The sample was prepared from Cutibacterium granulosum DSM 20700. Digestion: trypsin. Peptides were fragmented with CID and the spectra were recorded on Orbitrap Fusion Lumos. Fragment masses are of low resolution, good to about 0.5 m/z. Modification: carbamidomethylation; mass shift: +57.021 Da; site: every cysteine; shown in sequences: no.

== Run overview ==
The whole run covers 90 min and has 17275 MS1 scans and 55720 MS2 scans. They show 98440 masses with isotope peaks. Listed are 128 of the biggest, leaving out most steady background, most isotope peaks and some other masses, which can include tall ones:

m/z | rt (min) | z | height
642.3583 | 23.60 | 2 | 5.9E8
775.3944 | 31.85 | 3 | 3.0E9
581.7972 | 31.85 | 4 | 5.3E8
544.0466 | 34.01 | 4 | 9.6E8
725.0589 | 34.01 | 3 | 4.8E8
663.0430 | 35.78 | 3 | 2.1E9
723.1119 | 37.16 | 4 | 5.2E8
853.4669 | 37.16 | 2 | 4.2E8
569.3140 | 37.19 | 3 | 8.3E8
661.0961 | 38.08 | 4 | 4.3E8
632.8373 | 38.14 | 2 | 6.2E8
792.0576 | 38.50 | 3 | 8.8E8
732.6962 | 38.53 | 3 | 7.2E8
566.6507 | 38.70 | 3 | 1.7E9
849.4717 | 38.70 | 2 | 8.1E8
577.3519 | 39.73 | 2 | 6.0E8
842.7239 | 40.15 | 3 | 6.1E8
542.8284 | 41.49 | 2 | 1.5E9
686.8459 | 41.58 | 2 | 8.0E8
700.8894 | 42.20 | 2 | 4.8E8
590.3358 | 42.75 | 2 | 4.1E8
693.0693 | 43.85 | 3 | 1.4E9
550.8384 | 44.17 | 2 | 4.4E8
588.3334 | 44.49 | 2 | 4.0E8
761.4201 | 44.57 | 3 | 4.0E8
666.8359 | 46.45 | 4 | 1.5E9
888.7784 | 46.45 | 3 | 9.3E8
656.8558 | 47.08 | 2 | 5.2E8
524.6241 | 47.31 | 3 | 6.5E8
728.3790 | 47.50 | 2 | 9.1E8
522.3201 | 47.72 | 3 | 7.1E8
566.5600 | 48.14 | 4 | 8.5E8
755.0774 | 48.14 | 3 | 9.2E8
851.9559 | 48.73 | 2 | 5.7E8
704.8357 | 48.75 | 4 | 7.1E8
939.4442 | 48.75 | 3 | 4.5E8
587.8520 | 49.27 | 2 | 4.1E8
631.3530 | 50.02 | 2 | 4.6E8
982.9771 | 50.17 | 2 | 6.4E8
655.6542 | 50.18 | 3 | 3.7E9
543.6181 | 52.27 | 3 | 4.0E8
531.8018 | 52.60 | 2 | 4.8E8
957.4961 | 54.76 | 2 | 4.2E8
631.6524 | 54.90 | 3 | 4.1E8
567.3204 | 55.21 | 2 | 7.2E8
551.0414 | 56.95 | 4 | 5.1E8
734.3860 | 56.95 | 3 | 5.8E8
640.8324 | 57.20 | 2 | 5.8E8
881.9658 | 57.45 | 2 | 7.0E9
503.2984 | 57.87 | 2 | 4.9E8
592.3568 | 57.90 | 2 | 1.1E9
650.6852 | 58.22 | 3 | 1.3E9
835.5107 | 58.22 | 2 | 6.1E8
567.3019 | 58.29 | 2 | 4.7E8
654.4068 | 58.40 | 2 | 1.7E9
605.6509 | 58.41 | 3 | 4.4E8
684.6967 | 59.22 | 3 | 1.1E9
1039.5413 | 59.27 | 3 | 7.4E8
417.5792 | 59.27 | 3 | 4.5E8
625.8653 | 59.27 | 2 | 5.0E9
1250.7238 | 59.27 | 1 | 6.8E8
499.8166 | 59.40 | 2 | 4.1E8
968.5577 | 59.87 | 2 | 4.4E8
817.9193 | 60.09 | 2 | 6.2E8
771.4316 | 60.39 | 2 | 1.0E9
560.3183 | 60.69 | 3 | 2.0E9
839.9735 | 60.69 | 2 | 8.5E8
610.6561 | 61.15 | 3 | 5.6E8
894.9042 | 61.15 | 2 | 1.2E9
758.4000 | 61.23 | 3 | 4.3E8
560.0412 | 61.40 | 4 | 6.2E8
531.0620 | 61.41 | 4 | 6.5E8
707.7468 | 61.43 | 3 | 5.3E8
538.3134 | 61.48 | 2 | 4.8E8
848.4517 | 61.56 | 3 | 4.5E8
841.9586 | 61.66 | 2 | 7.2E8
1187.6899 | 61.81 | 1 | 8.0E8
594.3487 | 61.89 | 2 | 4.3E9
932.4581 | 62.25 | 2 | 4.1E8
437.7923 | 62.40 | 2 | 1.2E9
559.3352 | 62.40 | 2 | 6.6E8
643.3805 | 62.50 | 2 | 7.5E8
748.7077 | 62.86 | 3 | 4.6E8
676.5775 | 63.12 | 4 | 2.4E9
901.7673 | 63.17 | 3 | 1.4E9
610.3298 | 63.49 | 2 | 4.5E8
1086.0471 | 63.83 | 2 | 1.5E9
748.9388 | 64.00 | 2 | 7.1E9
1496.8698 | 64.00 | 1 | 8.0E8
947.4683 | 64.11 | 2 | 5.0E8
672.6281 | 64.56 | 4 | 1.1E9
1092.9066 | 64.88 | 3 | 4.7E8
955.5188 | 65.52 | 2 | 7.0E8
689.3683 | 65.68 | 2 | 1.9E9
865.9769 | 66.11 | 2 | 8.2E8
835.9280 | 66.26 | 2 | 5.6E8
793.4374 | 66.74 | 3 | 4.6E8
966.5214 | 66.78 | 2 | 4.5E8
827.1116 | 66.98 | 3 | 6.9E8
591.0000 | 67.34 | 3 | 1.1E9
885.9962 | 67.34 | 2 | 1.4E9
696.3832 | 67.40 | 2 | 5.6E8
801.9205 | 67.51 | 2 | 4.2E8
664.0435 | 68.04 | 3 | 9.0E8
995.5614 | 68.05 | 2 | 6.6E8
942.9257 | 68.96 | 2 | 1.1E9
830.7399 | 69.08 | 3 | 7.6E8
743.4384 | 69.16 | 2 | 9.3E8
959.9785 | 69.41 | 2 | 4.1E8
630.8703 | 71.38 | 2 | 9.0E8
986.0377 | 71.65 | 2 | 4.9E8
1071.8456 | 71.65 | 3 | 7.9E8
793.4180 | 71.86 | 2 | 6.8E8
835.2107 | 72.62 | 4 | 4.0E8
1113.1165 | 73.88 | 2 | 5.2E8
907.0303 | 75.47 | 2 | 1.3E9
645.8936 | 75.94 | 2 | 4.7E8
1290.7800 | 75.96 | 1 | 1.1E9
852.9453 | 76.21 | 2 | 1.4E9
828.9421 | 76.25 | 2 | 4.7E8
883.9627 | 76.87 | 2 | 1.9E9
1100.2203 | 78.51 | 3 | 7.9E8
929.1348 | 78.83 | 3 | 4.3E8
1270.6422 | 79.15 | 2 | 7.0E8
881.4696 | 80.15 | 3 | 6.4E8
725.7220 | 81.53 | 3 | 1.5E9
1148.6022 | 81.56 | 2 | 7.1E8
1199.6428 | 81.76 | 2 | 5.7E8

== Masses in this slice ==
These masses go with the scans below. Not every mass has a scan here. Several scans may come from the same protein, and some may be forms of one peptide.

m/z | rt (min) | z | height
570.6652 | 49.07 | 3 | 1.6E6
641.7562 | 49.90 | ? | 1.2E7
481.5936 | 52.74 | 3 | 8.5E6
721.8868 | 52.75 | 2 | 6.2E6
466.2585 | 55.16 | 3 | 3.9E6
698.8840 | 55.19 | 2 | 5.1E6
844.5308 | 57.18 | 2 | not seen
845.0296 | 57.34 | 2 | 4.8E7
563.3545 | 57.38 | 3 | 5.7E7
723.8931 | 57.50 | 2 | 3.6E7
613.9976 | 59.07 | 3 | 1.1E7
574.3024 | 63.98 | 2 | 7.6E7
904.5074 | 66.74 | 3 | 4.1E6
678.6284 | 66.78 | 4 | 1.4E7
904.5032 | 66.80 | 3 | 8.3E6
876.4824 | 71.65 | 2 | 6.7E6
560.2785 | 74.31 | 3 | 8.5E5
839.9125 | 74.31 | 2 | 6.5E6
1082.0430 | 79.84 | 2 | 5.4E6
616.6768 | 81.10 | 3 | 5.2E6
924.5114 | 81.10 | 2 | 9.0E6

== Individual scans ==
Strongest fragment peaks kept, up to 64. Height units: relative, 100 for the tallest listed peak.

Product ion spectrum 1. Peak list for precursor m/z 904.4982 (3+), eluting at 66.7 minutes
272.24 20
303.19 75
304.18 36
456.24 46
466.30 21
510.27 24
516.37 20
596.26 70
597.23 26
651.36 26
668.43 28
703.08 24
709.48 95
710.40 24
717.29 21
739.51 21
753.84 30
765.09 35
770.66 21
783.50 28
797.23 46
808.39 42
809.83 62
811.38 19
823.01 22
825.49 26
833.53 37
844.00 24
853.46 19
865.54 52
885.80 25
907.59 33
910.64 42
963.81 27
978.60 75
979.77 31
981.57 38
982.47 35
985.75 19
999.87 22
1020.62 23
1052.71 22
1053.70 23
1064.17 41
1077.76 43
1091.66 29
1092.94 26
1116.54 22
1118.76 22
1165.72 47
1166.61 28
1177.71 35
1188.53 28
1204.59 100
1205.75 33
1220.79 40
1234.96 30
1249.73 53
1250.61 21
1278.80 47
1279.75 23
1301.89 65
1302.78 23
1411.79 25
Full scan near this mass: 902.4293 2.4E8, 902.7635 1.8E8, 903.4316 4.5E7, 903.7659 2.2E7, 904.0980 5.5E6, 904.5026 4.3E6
Assigned peaks: 596.26 y5+; 709.48 y6+ +L; 808.39 y7+ +V; 907.59 y8+ +V; 978.60 y9+ +A; 1091.66 y10+ +L; 1204.59 y11+ +L; 1301.89 y12+ +P; 651.36 y12++; 811.38 b7+; 1234.96 b23++; 1118.76 y21-H2O++; 783.50 a7+; 597.23 y5+ 13C; 710.40 y6+ 13C; 979.77 y9+ 13C; 1205.75 y11+ 13C; 1302.78 y12+ 13C
Sequence: WSSPKPQSQGVLDPLLAVVLSQHPK - 99%
Protein: GTP pyrophosphokinase (H641_01673, U1FEK0)

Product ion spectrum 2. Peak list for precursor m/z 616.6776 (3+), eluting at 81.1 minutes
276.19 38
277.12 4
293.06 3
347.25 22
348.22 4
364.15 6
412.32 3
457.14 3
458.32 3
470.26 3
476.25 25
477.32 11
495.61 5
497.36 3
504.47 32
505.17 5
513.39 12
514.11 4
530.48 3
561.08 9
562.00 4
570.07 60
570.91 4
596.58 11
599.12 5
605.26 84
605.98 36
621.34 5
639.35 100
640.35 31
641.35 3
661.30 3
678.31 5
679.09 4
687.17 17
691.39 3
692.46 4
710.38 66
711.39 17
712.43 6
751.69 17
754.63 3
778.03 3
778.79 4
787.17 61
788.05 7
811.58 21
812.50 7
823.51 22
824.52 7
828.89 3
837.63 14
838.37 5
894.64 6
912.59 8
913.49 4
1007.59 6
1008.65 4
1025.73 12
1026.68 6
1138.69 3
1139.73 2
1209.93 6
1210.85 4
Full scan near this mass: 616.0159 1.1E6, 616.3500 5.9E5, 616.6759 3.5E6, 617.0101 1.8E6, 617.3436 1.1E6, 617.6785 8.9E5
Assigned peaks: 276.19 y2+ +TR; 347.25 y3+ +A; 476.25 y4+ +E; 639.35 y5+ +Y; 710.38 y6+ +A; 823.51 y7+ +L; 412.32 y7++; 754.63 y13++; 470.26 b4+; 811.58 b7+ +ELV; 912.59 b8+ +T; 1025.73 b9+ +L; 513.39 b9++; 1138.69 b10+ +L; 570.07 b10++; 605.26 b11++ +A; 687.17 b12++ +Y; 751.69 b13++ +E; 787.17 b14++ +A; 837.63 b15++ +T; 621.34 y5-H2O+; 692.46 y6-H2O+; 1007.59 b9-H2O+; 504.47 b9-H2O++; 561.08 b10-H2O++; 596.58 b11-H2O++; 477.32 y4+ 13C; 640.35 y5+ 13C; 711.39 y6+ 13C; 812.50 b7+ 13C; 824.52 y7+ 13C; 913.49 b8+ 13C; 1026.68 b9+ 13C; 1139.73 b10+ 13C
Sequence: QLVEELVTLLAYEATR - 99%
Protein: Uracil phosphoribosyltransferase (upp, U1EYY5)

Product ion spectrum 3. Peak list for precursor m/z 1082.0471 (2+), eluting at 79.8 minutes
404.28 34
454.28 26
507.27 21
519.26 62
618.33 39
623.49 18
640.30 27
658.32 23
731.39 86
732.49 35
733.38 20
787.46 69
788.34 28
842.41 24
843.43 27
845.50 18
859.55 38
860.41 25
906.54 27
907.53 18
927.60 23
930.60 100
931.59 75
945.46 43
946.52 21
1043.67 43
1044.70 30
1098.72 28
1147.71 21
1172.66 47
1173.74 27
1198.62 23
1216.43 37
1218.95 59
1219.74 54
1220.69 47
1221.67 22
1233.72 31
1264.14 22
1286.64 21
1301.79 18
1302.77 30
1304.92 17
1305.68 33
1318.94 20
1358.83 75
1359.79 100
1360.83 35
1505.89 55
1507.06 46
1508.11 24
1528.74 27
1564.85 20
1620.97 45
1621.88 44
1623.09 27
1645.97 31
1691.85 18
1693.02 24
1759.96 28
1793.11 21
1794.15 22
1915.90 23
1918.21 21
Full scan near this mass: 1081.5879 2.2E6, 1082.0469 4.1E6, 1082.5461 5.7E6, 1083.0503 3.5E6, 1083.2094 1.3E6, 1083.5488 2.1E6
Assigned peaks: 404.28 y4+; 519.26 y5+ +D; 618.33 y6+ +V; 731.39 y7+ +L; 859.55 y8+ +Q; 930.60 y9+ +A; 1043.67 y10+ +I; 1172.66 y11+ +E; 1301.79 y12+ +E; 1358.83 y13+ +G; 1505.89 y14+ +F; 1620.97 y15+ +D; 1691.85 y16+ +A; 1793.11 y17+ +T; 658.32 b6+; 1233.72 b11+; 1759.96 b16+; 1915.90 b18+ +GV; 842.41 y8-NH3+; 454.28 b4-H2O+; 640.30 b6-H2O+; 787.46 b7-H2O+; 845.50 b8-NH3+; 1286.64 b12-H2O+; 1528.74 b14-NH3+; 732.49 y7+ 13C; 860.41 y8+ 13C; 931.59 y9+ 13C; 1044.70 y10+ 13C; 1173.74 y11+ 13C; 1507.06 y14+ 13C; 1621.88 y15+ 13C; 1794.15 y17+ 13C
Sequence: EQLTADFGEEIAQLVDGVTK - 99%
Protein: GTP pyrophosphokinase (H641_01673, U1FEK0)

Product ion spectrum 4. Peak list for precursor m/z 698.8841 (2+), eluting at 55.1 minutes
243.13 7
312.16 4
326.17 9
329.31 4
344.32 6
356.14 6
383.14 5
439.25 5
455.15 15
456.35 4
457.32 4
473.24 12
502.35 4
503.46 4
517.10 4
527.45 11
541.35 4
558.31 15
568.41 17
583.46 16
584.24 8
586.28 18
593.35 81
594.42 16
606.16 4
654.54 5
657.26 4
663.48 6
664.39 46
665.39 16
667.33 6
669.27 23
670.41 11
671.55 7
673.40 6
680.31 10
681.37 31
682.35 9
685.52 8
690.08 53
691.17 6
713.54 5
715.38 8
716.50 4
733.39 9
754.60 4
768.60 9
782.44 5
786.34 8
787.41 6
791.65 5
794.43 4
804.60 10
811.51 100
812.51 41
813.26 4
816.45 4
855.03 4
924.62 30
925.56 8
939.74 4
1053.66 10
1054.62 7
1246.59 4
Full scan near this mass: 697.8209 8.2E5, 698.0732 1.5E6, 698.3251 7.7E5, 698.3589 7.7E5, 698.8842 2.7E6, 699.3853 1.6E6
Assigned peaks: 312.16 y2+ +HR; 383.14 y3+ +A; 593.35 y5+ +PL; 664.39 y6+ +A; 811.51 y7+ +F; 924.62 y8+ +I; 1053.66 y9+ +E; 527.45 y9++; 344.32 b3+ +ETL; 473.24 b4+ +E; 586.28 b5+ +I; 733.39 b6+ +F; 794.43 y7-NH3+; 326.17 b3-H2O+; 455.15 b4-H2O+; 568.41 b5-H2O+; 715.38 b6-H2O+; 786.34 b7-H2O+; 558.31 a5+; 690.08 precursor-H2O++; 456.35 b4-H2O+ 13C; 594.42 y5+ 13C; 665.39 y6+ 13C; 716.50 b6-H2O+ 13C; 812.51 y7+ 13C; 925.56 y8+ 13C; 1054.62 y9+ 13C
Sequence: ETLEIFAPLAHR - 99%
Protein: GTP pyrophosphokinase (H641_01673, U1FEK0)

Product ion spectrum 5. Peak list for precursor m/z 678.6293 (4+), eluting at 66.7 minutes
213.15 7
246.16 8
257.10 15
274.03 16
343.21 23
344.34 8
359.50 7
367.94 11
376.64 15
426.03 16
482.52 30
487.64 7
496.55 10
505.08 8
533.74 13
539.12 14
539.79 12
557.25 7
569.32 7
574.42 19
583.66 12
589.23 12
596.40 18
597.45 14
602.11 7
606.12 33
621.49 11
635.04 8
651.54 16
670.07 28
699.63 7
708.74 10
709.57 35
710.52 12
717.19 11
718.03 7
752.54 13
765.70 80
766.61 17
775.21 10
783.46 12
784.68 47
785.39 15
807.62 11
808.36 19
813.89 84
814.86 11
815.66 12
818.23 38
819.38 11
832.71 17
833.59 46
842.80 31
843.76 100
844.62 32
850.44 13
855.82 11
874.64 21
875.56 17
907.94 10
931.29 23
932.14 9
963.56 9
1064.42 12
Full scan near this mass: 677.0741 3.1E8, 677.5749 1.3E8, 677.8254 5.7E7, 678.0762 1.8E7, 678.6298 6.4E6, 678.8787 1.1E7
Same neutral mass as scan 1, at another charge and at about the same time. Shared peaks include scan 1's y5+, y7+ and y12++.
Assigned peaks: 596.40 y5+; 808.36 y7+ +VL; 651.54 y12++; 765.70 y14++ +LD; 843.76 y16++ +GV; 784.68 y22+++; 813.89 y23+++ +S; 842.80 y24+++ +S; 274.03 b2+ +WS; 343.21 b3-H2O+; 569.32 b5-NH3+; 246.16 a2+; 783.46 a7+
Sequence: WSSPKPQSQGVLDPLLAVVLSQHPK - 99%
Protein: GTP pyrophosphokinase (H641_01673, U1FEK0)

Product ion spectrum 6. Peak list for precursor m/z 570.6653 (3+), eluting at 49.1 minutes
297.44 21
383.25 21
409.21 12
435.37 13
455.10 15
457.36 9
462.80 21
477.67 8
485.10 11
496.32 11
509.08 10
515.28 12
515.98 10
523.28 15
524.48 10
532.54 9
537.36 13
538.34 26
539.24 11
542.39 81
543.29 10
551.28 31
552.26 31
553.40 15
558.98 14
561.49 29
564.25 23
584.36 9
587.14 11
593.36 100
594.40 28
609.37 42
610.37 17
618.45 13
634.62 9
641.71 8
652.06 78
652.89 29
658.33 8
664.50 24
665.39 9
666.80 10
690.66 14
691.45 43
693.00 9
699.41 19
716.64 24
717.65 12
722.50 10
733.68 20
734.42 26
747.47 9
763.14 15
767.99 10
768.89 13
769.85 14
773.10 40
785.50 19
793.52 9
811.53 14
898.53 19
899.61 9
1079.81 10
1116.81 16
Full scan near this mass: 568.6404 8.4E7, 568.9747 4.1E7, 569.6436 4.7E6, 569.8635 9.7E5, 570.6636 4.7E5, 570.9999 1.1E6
Assigned peaks: 383.25 y3+ +AHR; 496.32 y4+ +L; 593.36 y5+ +P; 664.50 y6+ +A; 811.53 y7+ +F; 462.80 y8++ +I; 634.62 y11++ +TLE; 763.14 y13++ +KE; 785.50 b7+; 898.53 b8+ +I; 523.28 b9++ +F; 558.98 b10++ +A; 767.99 b14++; 594.40 y5+ 13C; 665.39 y6+ 13C; 899.61 b8+ 13C
Sequence: IAKETLEIFAPLAHR with an M+1 precursor - 99%
Protein: GTP pyrophosphokinase (H641_01673, U1FEK0)

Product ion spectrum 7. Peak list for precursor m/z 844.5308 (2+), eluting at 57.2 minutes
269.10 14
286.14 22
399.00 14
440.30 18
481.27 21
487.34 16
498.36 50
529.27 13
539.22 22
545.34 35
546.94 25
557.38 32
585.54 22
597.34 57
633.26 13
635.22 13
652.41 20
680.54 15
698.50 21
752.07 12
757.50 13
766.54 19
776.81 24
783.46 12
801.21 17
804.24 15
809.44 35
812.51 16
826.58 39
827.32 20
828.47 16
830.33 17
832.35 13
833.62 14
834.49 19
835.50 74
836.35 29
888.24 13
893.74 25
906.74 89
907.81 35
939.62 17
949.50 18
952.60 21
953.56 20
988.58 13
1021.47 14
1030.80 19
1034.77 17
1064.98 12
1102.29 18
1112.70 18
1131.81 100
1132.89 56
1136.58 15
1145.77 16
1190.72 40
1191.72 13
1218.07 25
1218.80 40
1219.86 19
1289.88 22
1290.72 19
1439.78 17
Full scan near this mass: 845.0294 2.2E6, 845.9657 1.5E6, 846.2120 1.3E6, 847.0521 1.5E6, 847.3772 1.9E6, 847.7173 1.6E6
Assigned peaks: 498.36 y4+; 597.34 y5+ +V; 809.44 y7+ +LV; 906.74 y8+ +P; 1034.77 y9+ +K; 1131.81 y10+ +P; 1218.80 y11+ +S; 1289.88 y12+ +A; 766.54 y14++ +EL; 286.14 b3+ +GVE; 557.38 b6+ +LAS; 440.30 b9++ +PKP; 1190.72 b12+ +LVV; 539.22 b6-H2O+; 529.27 a6+; 757.50 b15++ or y14-H2O++; 835.50 precursor-H2O++; 907.81 y8+ 13C; 1132.89 y10+ 13C; 1191.72 b12+ 13C; 1219.86 y11+ 13C; 1290.72 y12+ 13C
Sequence: GVELASPKPLVVPILR - 99%
Protein: Uracil phosphoribosyltransferase (upp, U1EYY5)

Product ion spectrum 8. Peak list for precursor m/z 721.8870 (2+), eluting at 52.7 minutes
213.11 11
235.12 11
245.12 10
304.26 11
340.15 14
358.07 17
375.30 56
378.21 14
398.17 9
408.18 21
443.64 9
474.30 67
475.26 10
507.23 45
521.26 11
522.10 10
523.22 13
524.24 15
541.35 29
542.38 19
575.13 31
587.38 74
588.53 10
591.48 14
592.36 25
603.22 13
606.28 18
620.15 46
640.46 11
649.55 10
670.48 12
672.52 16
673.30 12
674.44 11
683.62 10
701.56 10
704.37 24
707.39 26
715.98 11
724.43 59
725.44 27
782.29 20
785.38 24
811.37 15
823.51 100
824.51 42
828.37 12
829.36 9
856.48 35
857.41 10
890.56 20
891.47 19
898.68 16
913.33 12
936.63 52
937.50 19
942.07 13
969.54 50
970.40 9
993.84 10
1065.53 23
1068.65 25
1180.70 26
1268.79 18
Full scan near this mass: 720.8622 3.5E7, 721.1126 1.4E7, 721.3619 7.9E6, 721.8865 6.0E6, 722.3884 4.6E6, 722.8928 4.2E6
Assigned peaks: 304.26 y2+ +ER; 375.30 y3+ +A; 474.30 y4+ +V; 587.38 y5+ +L; 724.43 y6+ +H; 823.51 y7+ +V; 936.63 y8+ +I; 1065.53 y9+ +E; 1180.70 y10+ +D; 672.52 y11++ +Y; 378.21 b3+ +VYD; 507.23 b4+ +E; 620.15 b5+ +I; 856.48 b7+ +VH; 969.54 b8+ +L; 1068.65 b9+ +V; 1268.79 b11+ +AE; 707.39 y6-NH3+; 245.12 b2-H2O+; 235.12 a2+; 592.36 a5+; 475.26 y4+ 13C; 588.53 y5+ 13C; 725.44 y6+ 13C; 824.51 y7+ 13C; 857.41 b7+ 13C; 937.50 y8+ 13C; 970.40 b8+ 13C
Sequence: VYDEIVHLVAER - 99%
Protein: GTP pyrophosphokinase (H641_01673, U1FEK0)

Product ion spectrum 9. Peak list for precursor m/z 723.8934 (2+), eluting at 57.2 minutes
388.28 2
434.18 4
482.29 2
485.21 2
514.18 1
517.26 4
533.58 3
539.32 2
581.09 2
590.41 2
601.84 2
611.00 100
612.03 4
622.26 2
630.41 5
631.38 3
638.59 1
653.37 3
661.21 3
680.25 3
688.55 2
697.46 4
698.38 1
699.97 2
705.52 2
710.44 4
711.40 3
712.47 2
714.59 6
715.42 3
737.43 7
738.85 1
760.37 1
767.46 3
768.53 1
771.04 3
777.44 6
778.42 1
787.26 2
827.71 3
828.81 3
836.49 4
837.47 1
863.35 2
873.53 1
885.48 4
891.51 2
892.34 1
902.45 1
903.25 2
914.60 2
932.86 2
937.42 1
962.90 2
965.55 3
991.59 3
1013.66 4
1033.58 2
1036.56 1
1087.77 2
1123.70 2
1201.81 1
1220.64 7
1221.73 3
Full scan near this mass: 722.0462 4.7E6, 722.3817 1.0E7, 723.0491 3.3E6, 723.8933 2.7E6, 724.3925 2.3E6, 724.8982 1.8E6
Assigned peaks: 434.18 y4+; 680.25 y6+ +FV; 737.43 y7+ +G; 836.49 y8+ +V; 965.55 y9+ +E; 1220.64 y12+ +PSA; 611.00 y12++; 710.44 b7+; 767.46 b8+ +G; 1013.66 b10+ +FV; 768.53 b8+ 13C; 837.47 y8+ 13C; 1221.73 y12+ 13C
Sequence: LIPSAEVGFVGMAR - 99%
Protein: Uracil phosphoribosyltransferase (upp, U1EYY5)

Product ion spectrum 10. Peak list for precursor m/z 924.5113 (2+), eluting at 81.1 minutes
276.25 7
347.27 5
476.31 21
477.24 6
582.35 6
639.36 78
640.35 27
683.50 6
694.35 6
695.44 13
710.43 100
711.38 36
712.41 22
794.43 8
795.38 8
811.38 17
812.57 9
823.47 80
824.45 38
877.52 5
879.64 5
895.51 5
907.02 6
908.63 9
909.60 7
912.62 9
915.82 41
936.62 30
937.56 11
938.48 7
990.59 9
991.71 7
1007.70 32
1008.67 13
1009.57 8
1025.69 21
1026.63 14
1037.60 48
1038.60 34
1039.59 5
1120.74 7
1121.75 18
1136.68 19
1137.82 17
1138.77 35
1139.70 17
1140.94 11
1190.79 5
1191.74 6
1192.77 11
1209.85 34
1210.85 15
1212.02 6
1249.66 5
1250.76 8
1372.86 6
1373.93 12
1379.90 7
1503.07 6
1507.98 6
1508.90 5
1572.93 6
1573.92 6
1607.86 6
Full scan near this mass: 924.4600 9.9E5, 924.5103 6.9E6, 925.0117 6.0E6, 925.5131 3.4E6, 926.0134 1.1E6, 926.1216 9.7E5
Same neutral mass as scan 2, in a different charge state and at about the same time. The peaks in common include that scan's b9+, b10+, y2+, y3+, y4+, y5+, y6+ and y7+.
Assigned peaks: 276.25 y2+ +TR; 347.27 y3+ +A; 476.31 y4+ +E; 639.36 y5+ +Y; 710.43 y6+ +A; 823.47 y7+ +L; 936.62 y8+ +L; 1037.60 y9+ +T; 1136.68 y10+ +V; 1249.66 y11+ +L; 1507.98 y13+ +EE; 712.41 b6+; 811.38 b7+ +V; 912.62 b8+ +T; 1025.69 b9+ +L; 1138.77 b10+ +L; 1209.85 b11+ +A; 1372.86 b12+ +Y; 1572.93 b14+ +EA; 582.35 b5-NH3+; 694.35 b6-H2O+; 695.44 b6-NH3+; 794.43 b7-NH3+; 895.51 b8-NH3+; 1007.70 b9-H2O+; 1120.74 b10-H2O+; 1121.75 b10-NH3+; 1191.74 b11-H2O+; 1192.77 b11-NH3+; 915.82 precursor-H2O++; 477.24 y4+ 13C; 640.35 y5+ 13C; 711.38 y6+ 13C; 812.57 b7+ 13C; 824.45 y7+ 13C; 937.56 y8+ 13C; 1008.67 b9-H2O+ 13C; 1026.63 b9+ 13C; 1038.60 y9+ 13C; 1137.82 y10+ 13C; 1139.70 b10+ 13C; 1210.85 b11+ 13C; 1508.90 y13+ 13C; 1573.92 b14+ 13C
Sequence: QLVEELVTLLAYEATR - 99%
Protein: Uracil phosphoribosyltransferase (upp, U1EYY5)

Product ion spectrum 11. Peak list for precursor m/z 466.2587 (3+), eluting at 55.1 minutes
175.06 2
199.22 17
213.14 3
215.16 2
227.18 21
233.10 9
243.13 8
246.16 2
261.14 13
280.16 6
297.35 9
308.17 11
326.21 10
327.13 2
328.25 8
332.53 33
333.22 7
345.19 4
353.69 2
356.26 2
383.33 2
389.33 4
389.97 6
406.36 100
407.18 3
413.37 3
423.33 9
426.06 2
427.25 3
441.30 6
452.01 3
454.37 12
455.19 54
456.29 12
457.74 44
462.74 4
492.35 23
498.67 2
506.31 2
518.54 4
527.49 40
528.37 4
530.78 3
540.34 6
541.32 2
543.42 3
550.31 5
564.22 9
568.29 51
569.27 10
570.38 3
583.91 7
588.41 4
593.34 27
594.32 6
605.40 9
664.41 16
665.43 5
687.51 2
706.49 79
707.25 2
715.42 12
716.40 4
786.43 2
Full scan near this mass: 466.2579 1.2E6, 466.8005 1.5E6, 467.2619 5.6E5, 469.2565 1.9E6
Same neutral mass as scan 4, in a different charge state and at about the same time. The peaks in common include scan 4's y3+, y5+, y6+ and y9++.
Assigned peaks: 175.06 y1+ +R; 383.33 y3+ +AH; 593.34 y5+ +PL; 297.35 y5++; 664.41 y6+ +A; 332.53 y6++; 406.36 y7++ +F; 462.74 y8++ +I; 527.49 y9++ +E; 583.91 y10++ +L; 423.33 y11+++ +T; 326.21 b3-H2O+; 455.19 b4-H2O+; 568.29 b5-H2O+; 715.42 b6-H2O+; 786.43 b7-H2O+; 456.29 b4-H2O+ 13C; 569.27 b5-H2O+ 13C; 594.32 y5+ 13C; 665.43 y6+ 13C; 716.40 b6-H2O+ 13C
Sequence: ETLEIFAPLAHR - 99%
Protein: GTP pyrophosphokinase (H641_01673, U1FEK0)

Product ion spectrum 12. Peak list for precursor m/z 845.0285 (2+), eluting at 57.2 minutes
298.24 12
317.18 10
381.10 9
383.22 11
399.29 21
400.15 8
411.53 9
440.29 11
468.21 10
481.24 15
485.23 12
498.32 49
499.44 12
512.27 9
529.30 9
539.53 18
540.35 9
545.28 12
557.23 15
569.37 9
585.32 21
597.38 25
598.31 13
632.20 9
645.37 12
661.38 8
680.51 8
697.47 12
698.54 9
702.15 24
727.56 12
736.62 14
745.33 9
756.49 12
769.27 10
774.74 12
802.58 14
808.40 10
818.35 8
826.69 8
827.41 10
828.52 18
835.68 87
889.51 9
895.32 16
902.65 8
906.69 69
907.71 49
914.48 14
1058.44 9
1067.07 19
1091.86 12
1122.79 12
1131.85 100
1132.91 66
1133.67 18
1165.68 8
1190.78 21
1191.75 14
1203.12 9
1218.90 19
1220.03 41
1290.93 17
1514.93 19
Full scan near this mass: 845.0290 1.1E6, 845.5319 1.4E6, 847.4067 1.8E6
Assigned peaks: 498.32 y4+; 597.38 y5+ +V; 906.69 y8+ +PLV; 1131.85 y10+ +PK; 1218.90 y11+ +S; 702.15 y13++ +LA; 399.29 b4+; 557.23 b6+ +AS; 1190.78 b12+; 529.30 a6+; 835.68 precursor-H2O++; 499.44 y4+ 13C; 598.31 y5+ 13C; 907.71 y8+ 13C; 1132.91 y10+ 13C; 1191.75 b12+ 13C
Sequence: GVELASPKPLVVPILR with an M+1 precursor - 99%
Protein: Uracil phosphoribosyltransferase (upp, U1EYY5)

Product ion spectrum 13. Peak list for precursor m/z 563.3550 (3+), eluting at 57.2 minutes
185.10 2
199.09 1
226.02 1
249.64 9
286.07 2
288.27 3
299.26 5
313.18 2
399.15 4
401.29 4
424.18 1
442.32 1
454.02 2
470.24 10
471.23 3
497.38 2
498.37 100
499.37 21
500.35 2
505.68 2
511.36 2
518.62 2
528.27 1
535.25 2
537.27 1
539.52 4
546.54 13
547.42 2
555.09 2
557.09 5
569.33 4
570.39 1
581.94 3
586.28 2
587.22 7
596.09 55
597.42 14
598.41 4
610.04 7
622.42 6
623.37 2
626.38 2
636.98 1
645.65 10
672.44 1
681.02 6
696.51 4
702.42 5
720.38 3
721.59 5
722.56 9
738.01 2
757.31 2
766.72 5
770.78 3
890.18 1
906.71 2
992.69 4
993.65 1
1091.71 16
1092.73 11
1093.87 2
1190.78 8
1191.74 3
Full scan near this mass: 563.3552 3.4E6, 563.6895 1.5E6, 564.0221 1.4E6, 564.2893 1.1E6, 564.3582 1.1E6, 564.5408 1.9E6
Same neutral mass as scan 7, at another charge and at about the same time. Recurring here: scan 7's b12+, y4+, y5+, y8+ and y14++.
Assigned peaks: 288.27 y2+ +LR; 401.29 y3+ +I; 498.37 y4+ +P; 249.64 y4++; 597.42 y5+ +V; 299.26 y5++; 696.51 y6+ +V; 906.71 y8+ +PL; 610.04 y11++ +SPK; 645.65 y12++ +A; 766.72 y14++ +EL; 399.15 b4+; 470.24 b5+ +A; 992.69 b10+; 1091.71 b11+ +V; 546.54 b11++; 1190.78 b12+ +V; 596.09 b12++; 626.38 a7+; 471.23 b5+ 13C; 499.37 y4+ 13C; 598.41 y5+ 13C; 993.65 b10+ 13C; 1092.73 b11+ 13C; 1191.74 b12+ 13C
Sequence: GVELASPKPLVVPILR - 99%
Protein: Uracil phosphoribosyltransferase (upp, U1EYY5)

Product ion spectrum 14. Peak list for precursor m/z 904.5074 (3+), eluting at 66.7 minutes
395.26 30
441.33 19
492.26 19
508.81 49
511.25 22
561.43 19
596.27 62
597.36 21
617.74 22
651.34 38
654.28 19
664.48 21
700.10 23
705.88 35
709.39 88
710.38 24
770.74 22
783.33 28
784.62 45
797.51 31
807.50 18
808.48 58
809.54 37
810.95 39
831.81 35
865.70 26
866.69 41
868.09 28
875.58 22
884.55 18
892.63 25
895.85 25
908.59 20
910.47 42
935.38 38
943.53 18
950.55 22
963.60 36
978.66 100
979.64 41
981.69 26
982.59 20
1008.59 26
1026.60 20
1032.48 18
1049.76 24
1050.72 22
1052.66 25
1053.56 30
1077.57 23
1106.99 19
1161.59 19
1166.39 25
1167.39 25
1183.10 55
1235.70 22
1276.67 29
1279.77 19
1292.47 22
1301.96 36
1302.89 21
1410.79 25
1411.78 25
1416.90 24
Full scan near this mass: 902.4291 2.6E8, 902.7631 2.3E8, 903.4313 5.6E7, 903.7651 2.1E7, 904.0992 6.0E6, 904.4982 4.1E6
The same neutral mass as scan 5, in a different charge state and at about the same time. Shared peaks include that scan's y5+, y7+, y12++ and y22+++.
Assigned peaks: 596.27 y5+; 709.39 y6+ +L; 808.48 y7+ +V; 978.66 y9+ +AV; 1301.96 y12+ +PLL; 651.34 y12++; 1416.90 y13+ +D; 784.62 y22+++; 1026.60 b9+; 1410.79 b13+; 705.88 b13++; 810.95 b15++ +PL; 1166.39 b22++; 492.26 y4-NH3+; 943.53 b18-H2O++; 1049.76 b20-H2O++; 597.36 y5+ 13C; 710.38 y6+ 13C; 809.54 y7+ 13C; 979.64 y9+ 13C; 1302.89 y12+ 13C; 1411.78 b13+ 13C
Sequence: WSSPKPQSQGVLDPLLAVVLSQHPK - 90%
Protein: GTP pyrophosphokinase (H641_01673, U1FEK0)

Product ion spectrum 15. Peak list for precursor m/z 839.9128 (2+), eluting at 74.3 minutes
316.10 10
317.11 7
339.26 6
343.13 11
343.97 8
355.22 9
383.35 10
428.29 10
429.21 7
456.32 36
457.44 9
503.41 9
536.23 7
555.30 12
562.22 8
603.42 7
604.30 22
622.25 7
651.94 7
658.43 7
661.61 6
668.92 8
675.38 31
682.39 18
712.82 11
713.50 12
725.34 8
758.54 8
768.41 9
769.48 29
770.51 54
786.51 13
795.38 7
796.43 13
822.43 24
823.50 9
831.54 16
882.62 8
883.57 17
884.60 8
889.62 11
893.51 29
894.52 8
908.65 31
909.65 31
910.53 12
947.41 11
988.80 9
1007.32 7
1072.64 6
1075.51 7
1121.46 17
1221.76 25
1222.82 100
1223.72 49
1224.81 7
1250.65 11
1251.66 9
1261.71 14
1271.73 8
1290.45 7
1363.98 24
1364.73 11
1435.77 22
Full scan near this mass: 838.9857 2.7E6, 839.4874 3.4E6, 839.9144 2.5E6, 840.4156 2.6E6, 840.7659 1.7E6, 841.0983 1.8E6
Assigned peaks: 503.41 y4+; 604.30 y5+ +T; 675.38 y6+ +A; 822.43 y7+ +F; 893.51 y8+ +A; 1121.46 y10+ +DL; 1250.65 y11+ +E; 1363.98 y12+ +L; 682.39 y12++; 316.10 b2+ +WE; 786.51 b6+; 1075.51 b9+ +AFA; 1435.77 b12+ +TMQ; 355.22 y3-NH3+; 658.43 y6-NH3+; 768.41 b6-H2O+; 758.54 a6+; 823.50 y7+ 13C; 894.52 y8+ 13C; 1251.66 y11+ 13C
Sequence: WELEDLAFATMQPK - 99%
Protein: GTP pyrophosphokinase (H641_01673, U1FEK0)

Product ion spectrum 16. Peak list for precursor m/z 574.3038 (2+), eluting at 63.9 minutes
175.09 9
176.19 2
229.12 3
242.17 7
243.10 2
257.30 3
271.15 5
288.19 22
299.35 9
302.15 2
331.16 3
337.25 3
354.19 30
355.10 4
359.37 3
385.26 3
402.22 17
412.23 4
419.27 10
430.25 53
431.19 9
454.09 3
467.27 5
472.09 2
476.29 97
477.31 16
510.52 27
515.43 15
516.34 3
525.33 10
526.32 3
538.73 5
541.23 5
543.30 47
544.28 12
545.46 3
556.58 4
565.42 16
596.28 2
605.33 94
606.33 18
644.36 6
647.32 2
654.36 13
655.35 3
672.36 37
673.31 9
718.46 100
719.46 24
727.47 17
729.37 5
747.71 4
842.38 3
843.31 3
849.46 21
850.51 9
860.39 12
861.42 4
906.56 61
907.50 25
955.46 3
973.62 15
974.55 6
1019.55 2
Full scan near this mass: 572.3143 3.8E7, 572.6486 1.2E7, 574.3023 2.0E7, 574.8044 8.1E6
Assigned peaks: 175.09 y1+ +R; 288.19 y2+ +L; 419.27 y3+ +M; 476.29 y4+ +G; 605.33 y5+ +E; 718.46 y6+ +L; 849.46 y7+ +M; 906.56 y8+ +G; 1019.55 y9+ +L; 510.52 y9++; 242.17 b3+ +AGL; 299.35 b4+ +G; 430.25 b5+ +M; 543.30 b6+ +L; 672.36 b7+ +E; 729.37 b8+ +G; 860.39 b9+ +M; 973.62 b10+ +L; 412.23 b5-H2O+; 525.33 b6-H2O+; 654.36 b7-H2O+; 842.38 b9-H2O+; 955.46 b10-H2O+; 644.36 a7+; 402.22 y3-NH3+ or a5+; 565.42 precursor-H2O++; 431.19 b5+ 13C; 477.31 y4+ 13C; 526.32 b6-H2O+ 13C; 544.28 b6+ 13C; 606.33 y5+ 13C; 655.35 b7-H2O+ 13C; 673.31 b7+ 13C; 719.46 y6+ 13C; 850.51 y7+ 13C; 861.42 b9+ 13C; 907.50 y8+ 13C; 974.55 b10+ 13C
Sequence: AGLGMLEGMLR - 99%
Protein: Uracil phosphoribosyltransferase (upp, U1EYY5)

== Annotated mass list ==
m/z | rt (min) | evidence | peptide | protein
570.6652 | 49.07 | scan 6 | IAKETLEIFAPLAHR with an M+1 precursor | GTP pyrophosphokinase (U1FEK0)
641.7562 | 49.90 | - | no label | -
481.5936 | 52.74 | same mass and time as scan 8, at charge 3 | VYDEIVHLVAER | GTP pyrophosphokinase (U1FEK0)
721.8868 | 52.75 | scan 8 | VYDEIVHLVAER | GTP pyrophosphokinase (U1FEK0)
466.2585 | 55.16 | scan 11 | ETLEIFAPLAHR | GTP pyrophosphokinase (U1FEK0)
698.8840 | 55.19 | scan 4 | ETLEIFAPLAHR | GTP pyrophosphokinase (U1FEK0)
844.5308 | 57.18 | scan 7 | GVELASPKPLVVPILR | upp
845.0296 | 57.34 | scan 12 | GVELASPKPLVVPILR with an M+1 precursor | upp
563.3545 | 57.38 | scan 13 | GVELASPKPLVVPILR | upp
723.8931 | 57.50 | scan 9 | LIPSAEVGFVGMAR | upp
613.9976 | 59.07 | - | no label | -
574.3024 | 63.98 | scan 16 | AGLGMLEGMLR | upp
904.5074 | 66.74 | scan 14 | WSSPKPQSQGVLDPLLAVVLSQHPK | GTP pyrophosphokinase (U1FEK0)
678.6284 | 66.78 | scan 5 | WSSPKPQSQGVLDPLLAVVLSQHPK | GTP pyrophosphokinase (U1FEK0)
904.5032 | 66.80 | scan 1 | WSSPKPQSQGVLDPLLAVVLSQHPK | GTP pyrophosphokinase (U1FEK0)
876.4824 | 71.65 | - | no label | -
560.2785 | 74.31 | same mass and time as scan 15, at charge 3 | WELEDLAFATMQPK | GTP pyrophosphokinase (U1FEK0)
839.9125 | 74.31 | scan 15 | WELEDLAFATMQPK | GTP pyrophosphokinase (U1FEK0)
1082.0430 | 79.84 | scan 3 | EQLTADFGEEIAQLVDGVTK | GTP pyrophosphokinase (U1FEK0)
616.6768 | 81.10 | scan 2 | QLVEELVTLLAYEATR | upp
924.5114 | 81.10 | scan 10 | QLVEELVTLLAYEATR | upp

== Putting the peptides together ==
- Scans 1, 3, 4, 5, 6, 8, 11, 14 and 15: 6 peptides of GTP pyrophosphokinase (H641_01673, U1FEK0). These scans cover residues 41-65, 131-150, 204-218 and 226-251 of its 771 residues.
- Scans 2, 7, 9, 10, 12, 13 and 16: 4 peptides of Uracil phosphoribosyltransferase (upp, U1EYY5). These scans cover residues 30-45 and 63-103 of its 213 residues.